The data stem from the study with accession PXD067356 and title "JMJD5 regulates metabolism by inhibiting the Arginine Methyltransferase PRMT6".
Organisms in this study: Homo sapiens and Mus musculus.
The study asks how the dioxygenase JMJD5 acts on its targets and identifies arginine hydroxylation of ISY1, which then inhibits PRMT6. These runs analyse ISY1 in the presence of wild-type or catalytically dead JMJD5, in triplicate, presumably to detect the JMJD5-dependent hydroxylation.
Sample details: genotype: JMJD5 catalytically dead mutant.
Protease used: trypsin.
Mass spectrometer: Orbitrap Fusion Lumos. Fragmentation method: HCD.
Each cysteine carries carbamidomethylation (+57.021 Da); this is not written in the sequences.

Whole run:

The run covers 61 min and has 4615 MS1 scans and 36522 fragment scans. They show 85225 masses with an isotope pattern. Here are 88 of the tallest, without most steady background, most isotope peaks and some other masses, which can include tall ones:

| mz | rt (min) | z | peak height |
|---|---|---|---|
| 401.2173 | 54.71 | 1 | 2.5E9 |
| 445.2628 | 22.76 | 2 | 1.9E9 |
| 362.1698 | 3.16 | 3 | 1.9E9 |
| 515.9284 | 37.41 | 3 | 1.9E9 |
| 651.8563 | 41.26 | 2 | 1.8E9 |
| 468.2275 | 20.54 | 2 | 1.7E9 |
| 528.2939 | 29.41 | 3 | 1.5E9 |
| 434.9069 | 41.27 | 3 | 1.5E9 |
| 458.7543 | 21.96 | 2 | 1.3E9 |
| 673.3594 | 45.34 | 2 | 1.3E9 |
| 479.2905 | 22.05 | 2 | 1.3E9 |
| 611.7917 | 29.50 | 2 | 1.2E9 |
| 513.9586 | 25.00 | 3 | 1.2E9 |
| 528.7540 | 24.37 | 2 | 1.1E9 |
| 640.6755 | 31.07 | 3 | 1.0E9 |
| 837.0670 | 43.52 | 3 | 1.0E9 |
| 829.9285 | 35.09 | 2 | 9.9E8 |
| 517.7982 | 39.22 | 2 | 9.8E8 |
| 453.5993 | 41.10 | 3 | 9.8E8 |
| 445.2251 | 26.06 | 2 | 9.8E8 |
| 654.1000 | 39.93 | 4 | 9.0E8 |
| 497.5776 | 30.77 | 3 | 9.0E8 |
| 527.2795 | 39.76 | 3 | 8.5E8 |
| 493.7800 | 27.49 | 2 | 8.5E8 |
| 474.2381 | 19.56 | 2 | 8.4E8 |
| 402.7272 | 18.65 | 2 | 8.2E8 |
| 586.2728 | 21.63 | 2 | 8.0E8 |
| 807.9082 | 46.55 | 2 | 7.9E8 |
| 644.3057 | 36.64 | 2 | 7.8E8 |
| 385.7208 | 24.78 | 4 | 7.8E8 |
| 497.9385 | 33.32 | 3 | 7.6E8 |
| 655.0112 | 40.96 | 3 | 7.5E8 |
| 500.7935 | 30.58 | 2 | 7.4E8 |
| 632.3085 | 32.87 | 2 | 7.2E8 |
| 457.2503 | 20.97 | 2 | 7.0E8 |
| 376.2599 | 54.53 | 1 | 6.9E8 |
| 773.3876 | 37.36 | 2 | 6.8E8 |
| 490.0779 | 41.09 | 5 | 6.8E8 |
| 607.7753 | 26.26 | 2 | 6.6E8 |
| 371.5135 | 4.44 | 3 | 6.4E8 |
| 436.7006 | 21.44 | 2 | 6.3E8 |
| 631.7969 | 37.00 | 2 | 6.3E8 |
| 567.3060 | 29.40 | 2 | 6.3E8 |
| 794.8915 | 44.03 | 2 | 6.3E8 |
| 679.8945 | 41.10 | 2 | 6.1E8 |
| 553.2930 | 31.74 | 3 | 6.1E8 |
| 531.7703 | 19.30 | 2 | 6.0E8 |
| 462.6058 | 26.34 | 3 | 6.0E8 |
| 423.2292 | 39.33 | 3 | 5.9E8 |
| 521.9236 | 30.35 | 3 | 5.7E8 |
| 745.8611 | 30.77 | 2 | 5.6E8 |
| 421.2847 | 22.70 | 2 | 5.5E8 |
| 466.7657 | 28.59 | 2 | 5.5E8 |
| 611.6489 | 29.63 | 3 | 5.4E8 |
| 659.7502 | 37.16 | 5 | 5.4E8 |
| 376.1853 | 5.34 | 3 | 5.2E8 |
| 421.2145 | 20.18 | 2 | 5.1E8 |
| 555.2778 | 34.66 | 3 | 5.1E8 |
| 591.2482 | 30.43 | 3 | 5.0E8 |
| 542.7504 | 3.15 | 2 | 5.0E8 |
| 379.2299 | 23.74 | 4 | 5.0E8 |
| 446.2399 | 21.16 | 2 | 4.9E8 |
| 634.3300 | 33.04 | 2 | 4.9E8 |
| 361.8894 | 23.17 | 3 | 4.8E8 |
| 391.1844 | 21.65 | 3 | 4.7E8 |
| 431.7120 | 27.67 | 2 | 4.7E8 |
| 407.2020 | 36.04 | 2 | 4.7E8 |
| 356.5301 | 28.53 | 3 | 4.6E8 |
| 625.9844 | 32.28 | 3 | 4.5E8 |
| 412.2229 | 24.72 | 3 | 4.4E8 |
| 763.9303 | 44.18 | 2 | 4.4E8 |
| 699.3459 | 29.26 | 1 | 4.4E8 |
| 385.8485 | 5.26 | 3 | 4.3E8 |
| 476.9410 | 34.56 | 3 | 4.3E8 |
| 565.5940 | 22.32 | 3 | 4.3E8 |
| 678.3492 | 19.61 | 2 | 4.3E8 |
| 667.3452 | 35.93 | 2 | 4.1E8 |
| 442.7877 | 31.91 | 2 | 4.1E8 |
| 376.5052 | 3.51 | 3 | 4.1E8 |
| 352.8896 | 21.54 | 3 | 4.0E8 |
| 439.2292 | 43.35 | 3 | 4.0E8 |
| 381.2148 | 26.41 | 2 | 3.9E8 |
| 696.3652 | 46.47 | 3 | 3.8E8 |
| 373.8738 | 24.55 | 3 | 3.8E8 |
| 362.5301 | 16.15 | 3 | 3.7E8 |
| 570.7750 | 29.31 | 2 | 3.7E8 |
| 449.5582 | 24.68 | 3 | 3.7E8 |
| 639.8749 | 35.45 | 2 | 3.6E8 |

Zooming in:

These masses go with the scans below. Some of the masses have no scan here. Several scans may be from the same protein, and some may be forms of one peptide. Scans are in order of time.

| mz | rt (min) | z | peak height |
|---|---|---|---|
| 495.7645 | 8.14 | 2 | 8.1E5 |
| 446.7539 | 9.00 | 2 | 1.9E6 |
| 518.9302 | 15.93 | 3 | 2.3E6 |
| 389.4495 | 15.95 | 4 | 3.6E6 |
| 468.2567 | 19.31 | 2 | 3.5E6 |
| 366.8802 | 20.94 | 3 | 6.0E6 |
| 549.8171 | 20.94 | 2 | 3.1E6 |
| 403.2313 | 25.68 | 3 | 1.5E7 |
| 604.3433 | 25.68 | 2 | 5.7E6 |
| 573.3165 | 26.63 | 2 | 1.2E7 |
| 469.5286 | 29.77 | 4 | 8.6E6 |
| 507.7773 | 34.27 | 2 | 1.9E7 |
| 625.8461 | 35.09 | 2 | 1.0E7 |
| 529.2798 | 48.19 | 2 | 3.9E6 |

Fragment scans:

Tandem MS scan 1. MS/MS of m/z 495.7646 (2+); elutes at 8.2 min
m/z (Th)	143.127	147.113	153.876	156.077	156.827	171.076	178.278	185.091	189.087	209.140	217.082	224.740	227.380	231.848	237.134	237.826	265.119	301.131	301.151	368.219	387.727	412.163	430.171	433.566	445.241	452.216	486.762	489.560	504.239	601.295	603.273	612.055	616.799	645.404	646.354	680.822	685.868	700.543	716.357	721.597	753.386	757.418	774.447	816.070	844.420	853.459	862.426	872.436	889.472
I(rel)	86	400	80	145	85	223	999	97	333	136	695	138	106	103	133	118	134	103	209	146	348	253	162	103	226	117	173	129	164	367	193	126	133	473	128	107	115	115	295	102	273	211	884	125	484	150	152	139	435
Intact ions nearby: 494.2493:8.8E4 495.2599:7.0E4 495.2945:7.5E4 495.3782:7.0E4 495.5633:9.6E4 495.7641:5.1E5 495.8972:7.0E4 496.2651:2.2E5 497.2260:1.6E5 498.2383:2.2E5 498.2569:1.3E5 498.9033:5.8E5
Proposed peptide: TDETRLQK
Estimated probability: 99%
Protein: HMG box transcription factor BBX (BBX, Q8WY36)
Assignments: 147.113 y1, 189.087 a2, 217.082 b2, 387.727 y6 2+, 445.241 y7 2+, 486.762 precursor-H2O 2+, 603.273 b5, 645.404 y5, 716.357 b6, 757.418 y6-NH3, 774.447 y6, 844.420 b7, 889.472 y7

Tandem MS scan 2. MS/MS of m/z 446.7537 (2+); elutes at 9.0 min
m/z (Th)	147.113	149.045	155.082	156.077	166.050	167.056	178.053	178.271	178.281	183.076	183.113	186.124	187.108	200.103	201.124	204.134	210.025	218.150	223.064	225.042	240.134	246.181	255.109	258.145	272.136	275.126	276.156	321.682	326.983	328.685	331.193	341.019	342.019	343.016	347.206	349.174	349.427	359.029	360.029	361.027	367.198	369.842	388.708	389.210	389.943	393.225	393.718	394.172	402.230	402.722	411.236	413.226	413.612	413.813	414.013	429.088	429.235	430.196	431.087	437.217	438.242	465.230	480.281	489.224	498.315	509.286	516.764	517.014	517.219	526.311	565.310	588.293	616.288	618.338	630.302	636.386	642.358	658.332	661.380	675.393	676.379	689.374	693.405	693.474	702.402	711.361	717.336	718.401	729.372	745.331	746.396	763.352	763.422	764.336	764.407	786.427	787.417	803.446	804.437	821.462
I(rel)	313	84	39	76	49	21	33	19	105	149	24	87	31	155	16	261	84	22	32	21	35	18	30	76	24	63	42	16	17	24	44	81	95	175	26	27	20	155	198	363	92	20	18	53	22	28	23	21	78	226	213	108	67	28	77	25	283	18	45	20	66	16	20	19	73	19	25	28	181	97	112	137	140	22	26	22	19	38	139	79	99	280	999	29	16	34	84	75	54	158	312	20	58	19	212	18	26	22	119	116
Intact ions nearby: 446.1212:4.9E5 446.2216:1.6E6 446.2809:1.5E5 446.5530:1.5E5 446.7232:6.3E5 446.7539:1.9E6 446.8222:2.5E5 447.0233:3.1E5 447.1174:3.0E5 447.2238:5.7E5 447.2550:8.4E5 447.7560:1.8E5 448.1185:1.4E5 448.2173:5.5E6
Proposed peptide: AQGRIYGK
Estimated probability: 99%
Protein: Insulin-like growth factor 2 mRNA-binding protein 1 (IGF2BP1, Q9NZI8) (or a close relative)
Assignments: 147.113 y1, 183.076 b2-NH3, 186.124 y2-H2O, 187.108 y2-NH3, 200.103 b2, 204.134 y2, 347.206 y6 2+, 367.198 y3, 402.722 y7-NH3 2+, 411.236 y7 2+, 413.226 b4, 438.242 precursor-NH3 2+, 480.281 y4, 498.315 a5, 509.286 b5-NH3, 526.311 b5, 636.386 y5, 661.380 a6, 676.379 y6-NH3, 689.374 b6, 693.405 y6, 718.401 a7, 729.372 b7-NH3, 746.396 b7, 804.437 y7-NH3, 821.462 y7

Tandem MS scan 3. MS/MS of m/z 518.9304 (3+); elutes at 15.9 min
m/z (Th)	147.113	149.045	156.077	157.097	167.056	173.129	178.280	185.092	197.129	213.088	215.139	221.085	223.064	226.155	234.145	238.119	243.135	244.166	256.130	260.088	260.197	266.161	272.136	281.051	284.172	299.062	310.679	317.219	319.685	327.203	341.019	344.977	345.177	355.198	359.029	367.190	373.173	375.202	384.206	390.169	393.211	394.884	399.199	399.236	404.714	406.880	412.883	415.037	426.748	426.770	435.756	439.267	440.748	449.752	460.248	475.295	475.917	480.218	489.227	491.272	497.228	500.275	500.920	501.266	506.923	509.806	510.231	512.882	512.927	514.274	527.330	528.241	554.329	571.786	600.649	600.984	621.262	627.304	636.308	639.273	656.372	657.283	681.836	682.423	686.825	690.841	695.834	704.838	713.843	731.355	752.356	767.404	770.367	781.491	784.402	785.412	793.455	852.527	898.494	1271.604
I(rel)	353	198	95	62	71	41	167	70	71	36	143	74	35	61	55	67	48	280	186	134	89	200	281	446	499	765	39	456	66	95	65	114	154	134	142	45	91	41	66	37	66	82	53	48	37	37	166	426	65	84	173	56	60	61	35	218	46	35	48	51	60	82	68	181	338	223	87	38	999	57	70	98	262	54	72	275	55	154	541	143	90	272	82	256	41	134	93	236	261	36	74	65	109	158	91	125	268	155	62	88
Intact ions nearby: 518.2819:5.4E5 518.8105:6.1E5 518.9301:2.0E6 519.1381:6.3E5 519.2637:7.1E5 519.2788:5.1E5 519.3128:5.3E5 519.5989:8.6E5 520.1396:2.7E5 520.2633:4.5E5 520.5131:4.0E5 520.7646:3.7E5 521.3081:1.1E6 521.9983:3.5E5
Proposed peptide: EIRKEELEEDHK
Estimated probability: 99%
Protein: HMG box transcription factor BBX (BBX, Q8WY36)
Assignments: 147.113 y1, 215.139 a2, 243.135 b2, 266.161 y2-H2O, 284.172 y2, 319.685 b5-H2O 2+, 384.206 b6-H2O 2+, 393.211 b6 2+, 399.199 y3, 399.236 b3, 440.748 b7-H2O 2+, 449.752 b7 2+, 475.917 y11 3+, 500.275 internal-KEEL, 510.231 y4-H2O, 512.927 precursor-H2O 3+, 514.274 b8 2+, 527.330 b4, 528.241 y4, 627.304 b10-H2O 2+, 636.308 b10 2+, 639.273 y5-H2O, 656.372 b5, 657.283 y5, 695.834 b11-H2O 2+, 704.838 b11 2+, 752.356 y6-H2O, 767.404 b6-H2O, 770.367 y6, 785.412 b6, 898.494 b7, 1271.604 b10

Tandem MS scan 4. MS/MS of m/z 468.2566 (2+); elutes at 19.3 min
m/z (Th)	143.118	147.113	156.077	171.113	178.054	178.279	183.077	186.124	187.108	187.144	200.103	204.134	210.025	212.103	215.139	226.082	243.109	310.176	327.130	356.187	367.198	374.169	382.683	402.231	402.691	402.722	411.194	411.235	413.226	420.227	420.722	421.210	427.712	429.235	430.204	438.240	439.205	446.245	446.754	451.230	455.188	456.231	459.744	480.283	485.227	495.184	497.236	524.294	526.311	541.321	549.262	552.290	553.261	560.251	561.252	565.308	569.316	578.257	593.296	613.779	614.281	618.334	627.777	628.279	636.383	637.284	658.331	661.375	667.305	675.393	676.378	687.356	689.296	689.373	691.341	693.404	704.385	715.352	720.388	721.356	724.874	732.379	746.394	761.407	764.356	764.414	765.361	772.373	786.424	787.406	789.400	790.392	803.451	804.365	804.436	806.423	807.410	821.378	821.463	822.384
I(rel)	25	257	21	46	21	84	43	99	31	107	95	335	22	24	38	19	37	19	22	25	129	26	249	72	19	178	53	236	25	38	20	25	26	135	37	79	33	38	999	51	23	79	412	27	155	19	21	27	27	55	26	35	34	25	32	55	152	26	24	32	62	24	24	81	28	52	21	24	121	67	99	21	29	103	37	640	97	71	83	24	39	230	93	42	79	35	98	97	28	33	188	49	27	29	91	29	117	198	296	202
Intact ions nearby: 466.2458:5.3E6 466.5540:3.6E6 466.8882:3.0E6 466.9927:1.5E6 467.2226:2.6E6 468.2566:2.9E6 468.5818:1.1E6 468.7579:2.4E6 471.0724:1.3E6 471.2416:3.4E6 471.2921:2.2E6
Against scan 2, the neutral mass is about 43.01 Da heavier. Shared peaks include that scan's y1, y2, y3, y4, y5, y6, y7 and y7 2+. Shifted by that mass: that scan's b2 to 243.109, b4 to 456.231, b5 to 569.316, b6 to 732.379, b7 to 789.400.
Proposed peptide: [+43.0058]-AQGRIYGK
Estimated probability: 90%
Protein: Insulin-like growth factor 2 mRNA-binding protein 1 (IGF2BP1, Q9NZI8) (or a close relative)
Assignments: 147.113 y1, 186.124 y2-H2O, 187.108 y2-NH3, 204.134 y2, 226.082 b2-NH3, 243.109 b2, 367.198 y3, 402.722 y7-NH3 2+, 411.235 y7 2+, 439.205 b4-NH3, 456.231 b4, 459.744 precursor-NH3 2+, 480.283 y4, 541.321 a5, 552.290 b5-NH3, 569.316 b5, 636.383 y5, 676.378 y6-NH3, 693.404 y6, 704.385 a6, 715.352 b6-NH3, 732.379 b6, 761.407 a7, 772.373 b7-NH3, 789.400 b7, 804.436 y7-NH3, 821.463 y7

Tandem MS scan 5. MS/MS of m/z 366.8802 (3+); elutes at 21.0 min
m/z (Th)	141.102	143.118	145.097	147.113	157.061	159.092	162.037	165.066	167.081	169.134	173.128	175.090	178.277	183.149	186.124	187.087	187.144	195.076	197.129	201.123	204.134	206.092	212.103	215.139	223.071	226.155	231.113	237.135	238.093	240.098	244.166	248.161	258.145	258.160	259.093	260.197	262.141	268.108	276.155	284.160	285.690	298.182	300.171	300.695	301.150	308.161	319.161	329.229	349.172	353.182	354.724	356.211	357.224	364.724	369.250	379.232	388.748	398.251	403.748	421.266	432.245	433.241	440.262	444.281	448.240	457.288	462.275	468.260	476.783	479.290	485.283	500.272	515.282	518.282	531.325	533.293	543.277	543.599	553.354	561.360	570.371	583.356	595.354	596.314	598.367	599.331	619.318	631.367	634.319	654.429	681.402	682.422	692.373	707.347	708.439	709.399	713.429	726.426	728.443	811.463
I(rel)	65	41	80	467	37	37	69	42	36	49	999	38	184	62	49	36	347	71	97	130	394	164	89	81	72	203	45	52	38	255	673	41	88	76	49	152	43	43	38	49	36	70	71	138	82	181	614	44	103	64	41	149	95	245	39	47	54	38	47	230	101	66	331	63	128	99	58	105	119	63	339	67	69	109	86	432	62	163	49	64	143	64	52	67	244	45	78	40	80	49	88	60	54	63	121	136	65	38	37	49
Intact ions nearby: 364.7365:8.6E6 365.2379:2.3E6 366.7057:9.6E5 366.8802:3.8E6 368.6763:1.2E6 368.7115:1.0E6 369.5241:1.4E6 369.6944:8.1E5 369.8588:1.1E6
Proposed peptide: EQLQRSLPK
Estimated probability: 95%
Protein: HMG box transcription factor BBX (BBX, Q8WY36)
Assignments: 147.113 y1, 226.155 y2-H2O, 240.098 b2-H2O, 244.166 y2, 300.695 y5 2+, 353.182 b3-H2O, 356.211 y6-NH3 2+, 357.224 internal-RSL, 364.724 y6 2+, 398.251 internal-LQR, 421.266 y7 2+, 444.281 y4, 476.783 y8-NH3 2+, 485.283 internal-LQRS, 583.356 y5-NH3, 728.443 y6

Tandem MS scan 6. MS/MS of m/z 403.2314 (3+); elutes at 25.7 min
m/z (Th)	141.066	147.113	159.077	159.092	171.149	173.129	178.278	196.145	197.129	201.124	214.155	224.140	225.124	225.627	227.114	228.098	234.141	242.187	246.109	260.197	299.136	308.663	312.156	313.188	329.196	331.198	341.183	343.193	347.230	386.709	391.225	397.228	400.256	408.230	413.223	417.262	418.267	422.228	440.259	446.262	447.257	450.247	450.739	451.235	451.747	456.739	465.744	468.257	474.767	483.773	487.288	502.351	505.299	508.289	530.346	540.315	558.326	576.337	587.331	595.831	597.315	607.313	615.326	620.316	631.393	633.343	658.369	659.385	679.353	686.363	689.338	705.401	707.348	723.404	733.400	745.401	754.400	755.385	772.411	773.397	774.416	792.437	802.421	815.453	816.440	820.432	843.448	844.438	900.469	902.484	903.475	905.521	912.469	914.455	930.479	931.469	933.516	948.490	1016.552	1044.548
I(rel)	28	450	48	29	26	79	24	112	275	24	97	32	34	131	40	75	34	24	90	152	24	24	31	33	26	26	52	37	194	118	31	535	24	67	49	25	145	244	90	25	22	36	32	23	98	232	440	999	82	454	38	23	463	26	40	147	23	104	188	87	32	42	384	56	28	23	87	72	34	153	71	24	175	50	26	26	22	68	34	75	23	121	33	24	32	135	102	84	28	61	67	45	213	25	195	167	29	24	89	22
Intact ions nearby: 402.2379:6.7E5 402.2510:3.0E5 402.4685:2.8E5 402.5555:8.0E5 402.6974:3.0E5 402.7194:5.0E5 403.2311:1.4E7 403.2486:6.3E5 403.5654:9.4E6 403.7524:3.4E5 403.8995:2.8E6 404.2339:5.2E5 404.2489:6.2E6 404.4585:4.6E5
Proposed peptide: QLSRFASASIK
Estimated probability: 99%
Protein: Insulin-like growth factor 2 mRNA-binding protein 1 (IGF2BP1, Q9NZI8)
Assignments: 141.066 internal-AS-H2O, 147.113 y1, 159.077 internal-AS, 201.124 y4-NH3 2+, 214.155 a2, 224.140 b2-H2O, 225.124 b2-NH3, 228.098 internal-SAS-H2O, 234.141 b4-H2O 2+, 242.187 y2-H2O, 246.109 internal-SAS, 260.197 y2, 312.156 b3-NH3, 343.193 b6-H2O 2+, 347.230 y3, 386.709 b7-H2O 2+, 397.228 precursor-H2O 3+, 400.256 y4-H2O, 418.267 y4, 422.228 b8-H2O 2+, 440.259 y8 2+, 465.744 b9-H2O 2+, 468.257 b4-NH3, 474.767 y9-H2O 2+, 483.773 y9 2+, 487.288 y5-H2O, 505.299 y5, 540.315 y10 2+, 558.326 y6-H2O, 576.337 y6, 615.326 b5-NH3, 686.363 b6-NH3, 705.401 y7-H2O, 723.404 y7, 772.411 b7-H2O, 773.397 b7-NH3, 843.448 b8-H2O, 844.438 b8-NH3, 930.479 b9-H2O, 931.469 b9-NH3, 948.490 b9, 1044.548 b10-NH3

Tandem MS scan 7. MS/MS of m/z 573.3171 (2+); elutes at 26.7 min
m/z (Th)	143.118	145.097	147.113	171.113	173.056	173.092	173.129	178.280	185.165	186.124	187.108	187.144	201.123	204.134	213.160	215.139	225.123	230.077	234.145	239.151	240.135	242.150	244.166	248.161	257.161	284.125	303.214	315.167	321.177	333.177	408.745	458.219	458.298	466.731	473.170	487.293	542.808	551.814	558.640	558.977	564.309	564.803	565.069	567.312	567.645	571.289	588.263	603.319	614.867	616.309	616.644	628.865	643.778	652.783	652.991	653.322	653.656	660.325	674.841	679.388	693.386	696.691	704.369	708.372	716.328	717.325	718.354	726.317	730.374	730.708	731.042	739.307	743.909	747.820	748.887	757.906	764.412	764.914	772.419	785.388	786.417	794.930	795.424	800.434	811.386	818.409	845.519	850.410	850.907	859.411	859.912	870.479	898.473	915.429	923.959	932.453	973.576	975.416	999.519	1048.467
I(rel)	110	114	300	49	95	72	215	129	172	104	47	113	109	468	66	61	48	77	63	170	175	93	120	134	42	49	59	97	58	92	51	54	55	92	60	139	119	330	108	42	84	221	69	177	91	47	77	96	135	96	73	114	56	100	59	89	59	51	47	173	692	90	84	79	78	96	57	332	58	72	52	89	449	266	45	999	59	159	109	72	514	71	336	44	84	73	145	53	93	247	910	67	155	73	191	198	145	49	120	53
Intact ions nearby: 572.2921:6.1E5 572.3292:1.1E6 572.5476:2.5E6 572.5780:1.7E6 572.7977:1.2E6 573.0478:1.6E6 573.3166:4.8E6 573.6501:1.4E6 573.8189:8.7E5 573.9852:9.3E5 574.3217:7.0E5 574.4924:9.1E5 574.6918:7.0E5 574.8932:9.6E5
Proposed peptide: [+43.0058]-EGATIRNITK
Estimated probability: 40%
Lower-ranked matches: something else (confidence 60%)
Protein: Insulin-like growth factor 2 mRNA-binding protein 1 (IGF2BP1, Q9NZI8) (or a close relative), if the peptide is right
Assignments: 147.113 y1, 173.056 b1, 230.077 b2, 248.161 y2, 487.293 y9 2+, 564.309 precursor-H2O 2+, 564.803 precursor-NH3 2+, 785.388 b7, 845.519 y7, 870.479 a8, 898.473 b8, 973.576 y9, 999.519 b9

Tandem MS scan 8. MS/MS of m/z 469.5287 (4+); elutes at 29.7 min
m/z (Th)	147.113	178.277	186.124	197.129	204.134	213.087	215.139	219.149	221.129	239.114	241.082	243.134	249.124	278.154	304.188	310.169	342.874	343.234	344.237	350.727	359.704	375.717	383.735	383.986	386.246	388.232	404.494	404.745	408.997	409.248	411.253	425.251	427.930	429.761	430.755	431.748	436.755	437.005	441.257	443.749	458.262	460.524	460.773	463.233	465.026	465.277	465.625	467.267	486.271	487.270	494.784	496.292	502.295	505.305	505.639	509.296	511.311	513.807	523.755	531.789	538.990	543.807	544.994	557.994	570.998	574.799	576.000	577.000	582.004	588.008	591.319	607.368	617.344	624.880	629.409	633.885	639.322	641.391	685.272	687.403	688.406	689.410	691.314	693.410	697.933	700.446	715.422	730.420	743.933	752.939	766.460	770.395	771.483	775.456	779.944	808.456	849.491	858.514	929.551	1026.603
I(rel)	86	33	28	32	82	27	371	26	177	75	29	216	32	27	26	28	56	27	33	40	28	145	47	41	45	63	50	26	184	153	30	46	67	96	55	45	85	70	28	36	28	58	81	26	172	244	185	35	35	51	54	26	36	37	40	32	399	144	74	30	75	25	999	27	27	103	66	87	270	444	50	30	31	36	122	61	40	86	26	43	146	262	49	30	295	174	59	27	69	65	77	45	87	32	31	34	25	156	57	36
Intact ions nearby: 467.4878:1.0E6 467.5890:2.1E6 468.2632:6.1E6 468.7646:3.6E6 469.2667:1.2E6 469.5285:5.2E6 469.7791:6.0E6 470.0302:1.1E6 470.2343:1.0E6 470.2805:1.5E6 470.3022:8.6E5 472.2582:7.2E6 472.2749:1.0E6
Proposed peptide: LETHIRVPASAAGRVIGK
Estimated probability: 99%
Protein: Insulin-like growth factor 2 mRNA-binding protein 1 (IGF2BP1, Q9NZI8)
Assignments: 147.113 y1, 186.124 y2-H2O, 197.129 internal-VP, 204.134 y2, 215.139 a2, 239.114 internal-TH, 243.134 b2, 342.874 y11 3+, 350.727 y7 2+, 375.717 b6 2+, 383.735 y15 4+, 383.986 y15 4+ M+1, 386.246 y8 2+, 408.997 y16 4+, 409.248 y16 4+ M+1, 425.251 b7 2+, 427.930 y13 3+, 429.761 y9 2+, 441.257 y17 4+, 463.233 b4-H2O, 465.026 precursor-H2O 4+, 465.277 y10 2+, 465.625 y14 3+, 509.296 b9 2+, 511.311 y15 3+, 513.807 y11 2+, 543.807 b10-H2O 2+, 544.994 y16 3+, 557.994 b16 3+, 577.000 b17 3+, 588.008 y17 3+, 629.409 y6, 641.391 y13 2+, 697.933 y14 2+, 700.446 y7, 766.460 y15 2+, 771.483 y8, 779.944 b15 2+, 849.491 b7, 858.514 y9, 929.551 y10, 1026.603 y11

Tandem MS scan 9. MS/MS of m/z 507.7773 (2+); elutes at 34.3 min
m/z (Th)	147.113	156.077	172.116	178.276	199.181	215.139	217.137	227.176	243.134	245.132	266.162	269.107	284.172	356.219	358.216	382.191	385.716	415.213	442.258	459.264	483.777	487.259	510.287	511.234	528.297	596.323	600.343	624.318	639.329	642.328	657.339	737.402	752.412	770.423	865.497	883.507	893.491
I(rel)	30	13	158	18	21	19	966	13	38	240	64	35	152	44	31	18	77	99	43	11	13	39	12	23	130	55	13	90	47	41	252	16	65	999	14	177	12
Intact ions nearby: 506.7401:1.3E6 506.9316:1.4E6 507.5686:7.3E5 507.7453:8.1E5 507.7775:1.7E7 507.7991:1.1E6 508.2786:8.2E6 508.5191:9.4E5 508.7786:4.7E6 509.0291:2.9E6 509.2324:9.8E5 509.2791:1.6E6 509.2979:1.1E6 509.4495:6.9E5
Proposed peptide: MILEIMHK
Estimated probability: 99%
Protein: Insulin-like growth factor 2 mRNA-binding protein 1 (IGF2BP1, Q9NZI8)
Assignments: 147.113 y1, 199.181 internal-IL-CO, 215.139 internal-LE-CO, 217.137 a2, 227.176 internal-IL, 243.134 internal-LE, 245.132 b2, 266.162 y2-H2O, 269.107 internal-MH, 284.172 y2, 356.219 internal-ILE, 358.216 b3, 382.191 internal-IMH, 385.716 y6 2+, 415.213 y3, 442.258 y7 2+, 459.264 a4, 487.259 b4, 510.287 y4-H2O, 511.234 internal-EIMH, 528.297 y4, 600.343 b5, 639.329 y5-H2O, 657.339 y5, 752.412 y6-H2O, 770.423 y6, 865.497 y7-H2O, 883.507 y7

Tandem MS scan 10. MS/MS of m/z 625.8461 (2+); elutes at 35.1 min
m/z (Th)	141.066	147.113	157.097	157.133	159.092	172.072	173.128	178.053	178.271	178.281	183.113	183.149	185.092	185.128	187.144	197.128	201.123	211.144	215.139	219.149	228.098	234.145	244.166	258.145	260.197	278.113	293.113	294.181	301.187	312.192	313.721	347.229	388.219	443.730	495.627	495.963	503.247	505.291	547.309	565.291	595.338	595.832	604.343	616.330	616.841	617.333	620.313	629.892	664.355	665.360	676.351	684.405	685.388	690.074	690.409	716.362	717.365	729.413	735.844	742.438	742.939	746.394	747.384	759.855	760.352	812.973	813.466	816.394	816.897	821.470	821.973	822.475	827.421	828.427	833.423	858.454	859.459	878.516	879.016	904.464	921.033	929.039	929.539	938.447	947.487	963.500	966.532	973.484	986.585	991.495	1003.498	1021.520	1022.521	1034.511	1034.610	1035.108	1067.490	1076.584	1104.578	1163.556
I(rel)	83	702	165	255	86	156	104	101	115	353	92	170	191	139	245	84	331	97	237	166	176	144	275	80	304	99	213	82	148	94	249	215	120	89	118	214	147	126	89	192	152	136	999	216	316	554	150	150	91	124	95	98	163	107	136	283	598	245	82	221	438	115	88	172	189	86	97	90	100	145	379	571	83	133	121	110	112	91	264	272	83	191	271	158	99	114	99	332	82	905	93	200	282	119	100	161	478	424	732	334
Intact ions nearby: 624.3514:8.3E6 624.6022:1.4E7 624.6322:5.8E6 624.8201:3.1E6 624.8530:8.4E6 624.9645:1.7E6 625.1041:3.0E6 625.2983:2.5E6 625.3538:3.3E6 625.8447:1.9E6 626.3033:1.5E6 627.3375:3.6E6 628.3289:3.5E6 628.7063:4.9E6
Against scan 6, this peptide measures about 43.01 Da heavier. Shared peaks include scan 6's y1, y2 and y3. Shifted by that mass: that scan's b9 to 991.495.
Proposed peptide: [+43.0058]-QLSRFASASIK
Estimated probability: 90%
Protein: Insulin-like growth factor 2 mRNA-binding protein 1 (IGF2BP1, Q9NZI8)
Assignments: 147.113 y1, 172.072 b1, 260.197 y2, 347.229 y3, 443.730 b8-H2O 2+, 616.841 precursor-H2O 2+, 617.333 precursor-NH3 2+, 746.394 b6, 816.394 b7-NH3, 833.423 b7, 904.464 b8, 963.500 a9, 966.532 y9, 973.484 b9-H2O, 991.495 b9, 1076.584 a10, 1104.578 b10

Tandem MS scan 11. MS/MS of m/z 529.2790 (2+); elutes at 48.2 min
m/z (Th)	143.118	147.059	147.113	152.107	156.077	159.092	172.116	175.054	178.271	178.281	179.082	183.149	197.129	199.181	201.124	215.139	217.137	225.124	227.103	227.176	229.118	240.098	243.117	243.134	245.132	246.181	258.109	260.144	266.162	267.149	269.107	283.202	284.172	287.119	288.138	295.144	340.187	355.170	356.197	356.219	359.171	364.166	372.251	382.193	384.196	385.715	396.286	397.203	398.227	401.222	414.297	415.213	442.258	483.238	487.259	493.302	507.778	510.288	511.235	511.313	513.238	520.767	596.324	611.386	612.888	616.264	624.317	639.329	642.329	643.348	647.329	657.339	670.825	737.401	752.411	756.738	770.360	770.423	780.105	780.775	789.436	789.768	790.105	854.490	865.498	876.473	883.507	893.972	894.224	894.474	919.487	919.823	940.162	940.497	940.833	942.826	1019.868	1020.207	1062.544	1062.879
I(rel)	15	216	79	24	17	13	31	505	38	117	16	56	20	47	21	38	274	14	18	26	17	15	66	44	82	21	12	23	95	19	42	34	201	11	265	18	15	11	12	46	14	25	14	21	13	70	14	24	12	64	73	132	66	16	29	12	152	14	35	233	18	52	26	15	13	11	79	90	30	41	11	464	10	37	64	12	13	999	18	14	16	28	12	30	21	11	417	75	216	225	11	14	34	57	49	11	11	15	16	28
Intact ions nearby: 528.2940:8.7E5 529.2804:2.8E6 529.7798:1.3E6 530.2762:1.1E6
Compared with scan 9, the neutral mass is about 43.00 Da heavier. Recurring here: scan 9's y1, y2, y3, y5, y6, y6 2+, y7 and y7 2+. Shifted by that mass: that scan's b2 to 288.138, b3 to 401.222, b5 to 643.348.
Proposed peptide: [+43.0058]-MILEIMHK
Estimated probability: 90%
Protein: Insulin-like growth factor 2 mRNA-binding protein 1 (IGF2BP1, Q9NZI8)
Assignments: 147.059 a1, 147.113 y1, 175.054 b1, 199.181 internal-IL-CO, 215.139 internal-LE-CO, 217.137 internal-IM-CO, 225.124 internal-LE-H2O, 227.176 internal-IL, 243.134 internal-LE, 245.132 internal-IM, 260.144 a2, 266.162 y2-H2O, 269.107 internal-MH, 284.172 y2, 288.138 b2, 356.219 internal-ILE, 382.193 internal-IMH, 385.715 y6 2+, 397.203 y3-H2O, 401.222 b3, 415.213 y3, 442.258 y7 2+, 487.259 internal-LEIM, 510.288 y4-H2O, 511.235 internal-EIMH, 520.767 precursor-NH3 2+, 639.329 y5-H2O, 643.348 b5, 657.339 y5, 752.411 y6-H2O, 770.423 y6, 865.498 y7-H2O, 883.507 y7

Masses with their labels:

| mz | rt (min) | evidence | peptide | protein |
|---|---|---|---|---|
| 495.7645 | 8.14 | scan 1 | TDETRLQK | BBX |
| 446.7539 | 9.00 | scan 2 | AQGRIYGK | IGF2BP1 (or a close relative) |
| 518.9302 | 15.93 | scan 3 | EIRKEELEEDHK | BBX |
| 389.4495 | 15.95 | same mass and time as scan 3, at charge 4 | EIRKEELEEDHK | BBX |
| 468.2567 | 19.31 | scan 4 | [+43.0058]-AQGRIYGK | IGF2BP1 (or a close relative) |
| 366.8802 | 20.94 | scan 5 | EQLQRSLPK | BBX |
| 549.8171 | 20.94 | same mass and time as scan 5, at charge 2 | EQLQRSLPK | BBX |
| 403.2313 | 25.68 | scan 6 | QLSRFASASIK | IGF2BP1 |
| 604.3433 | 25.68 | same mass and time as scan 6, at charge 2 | QLSRFASASIK | IGF2BP1 |
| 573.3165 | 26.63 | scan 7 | [+43.0058]-EGATIRNITK (only a guess) | IGF2BP1 (or a close relative), if the peptide is right |
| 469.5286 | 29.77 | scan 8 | LETHIRVPASAAGRVIGK | IGF2BP1 |
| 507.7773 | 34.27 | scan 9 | MILEIMHK | IGF2BP1 |
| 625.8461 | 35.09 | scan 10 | [+43.0058]-QLSRFASASIK | IGF2BP1 |
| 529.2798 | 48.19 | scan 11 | [+43.0058]-MILEIMHK | IGF2BP1 |

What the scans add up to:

- Scans 1, 3 and 5: 3 peptides of HMG box transcription factor BBX (BBX, Q8WY36). These scans cover residues 345-352, 391-402 and 856-864 of its 941 residues.
- Scans 2, 4, 6, 8, 9, 10 and 11: 4 peptides of Insulin-like growth factor 2 mRNA-binding protein 1 (IGF2BP1, Q9NZI8). These scans cover residues 259-266, 430-440, 466-473 and 488-505 of its 577 residues. 1 of the peptides could also come from a close relative. Scan 7 may belong here too.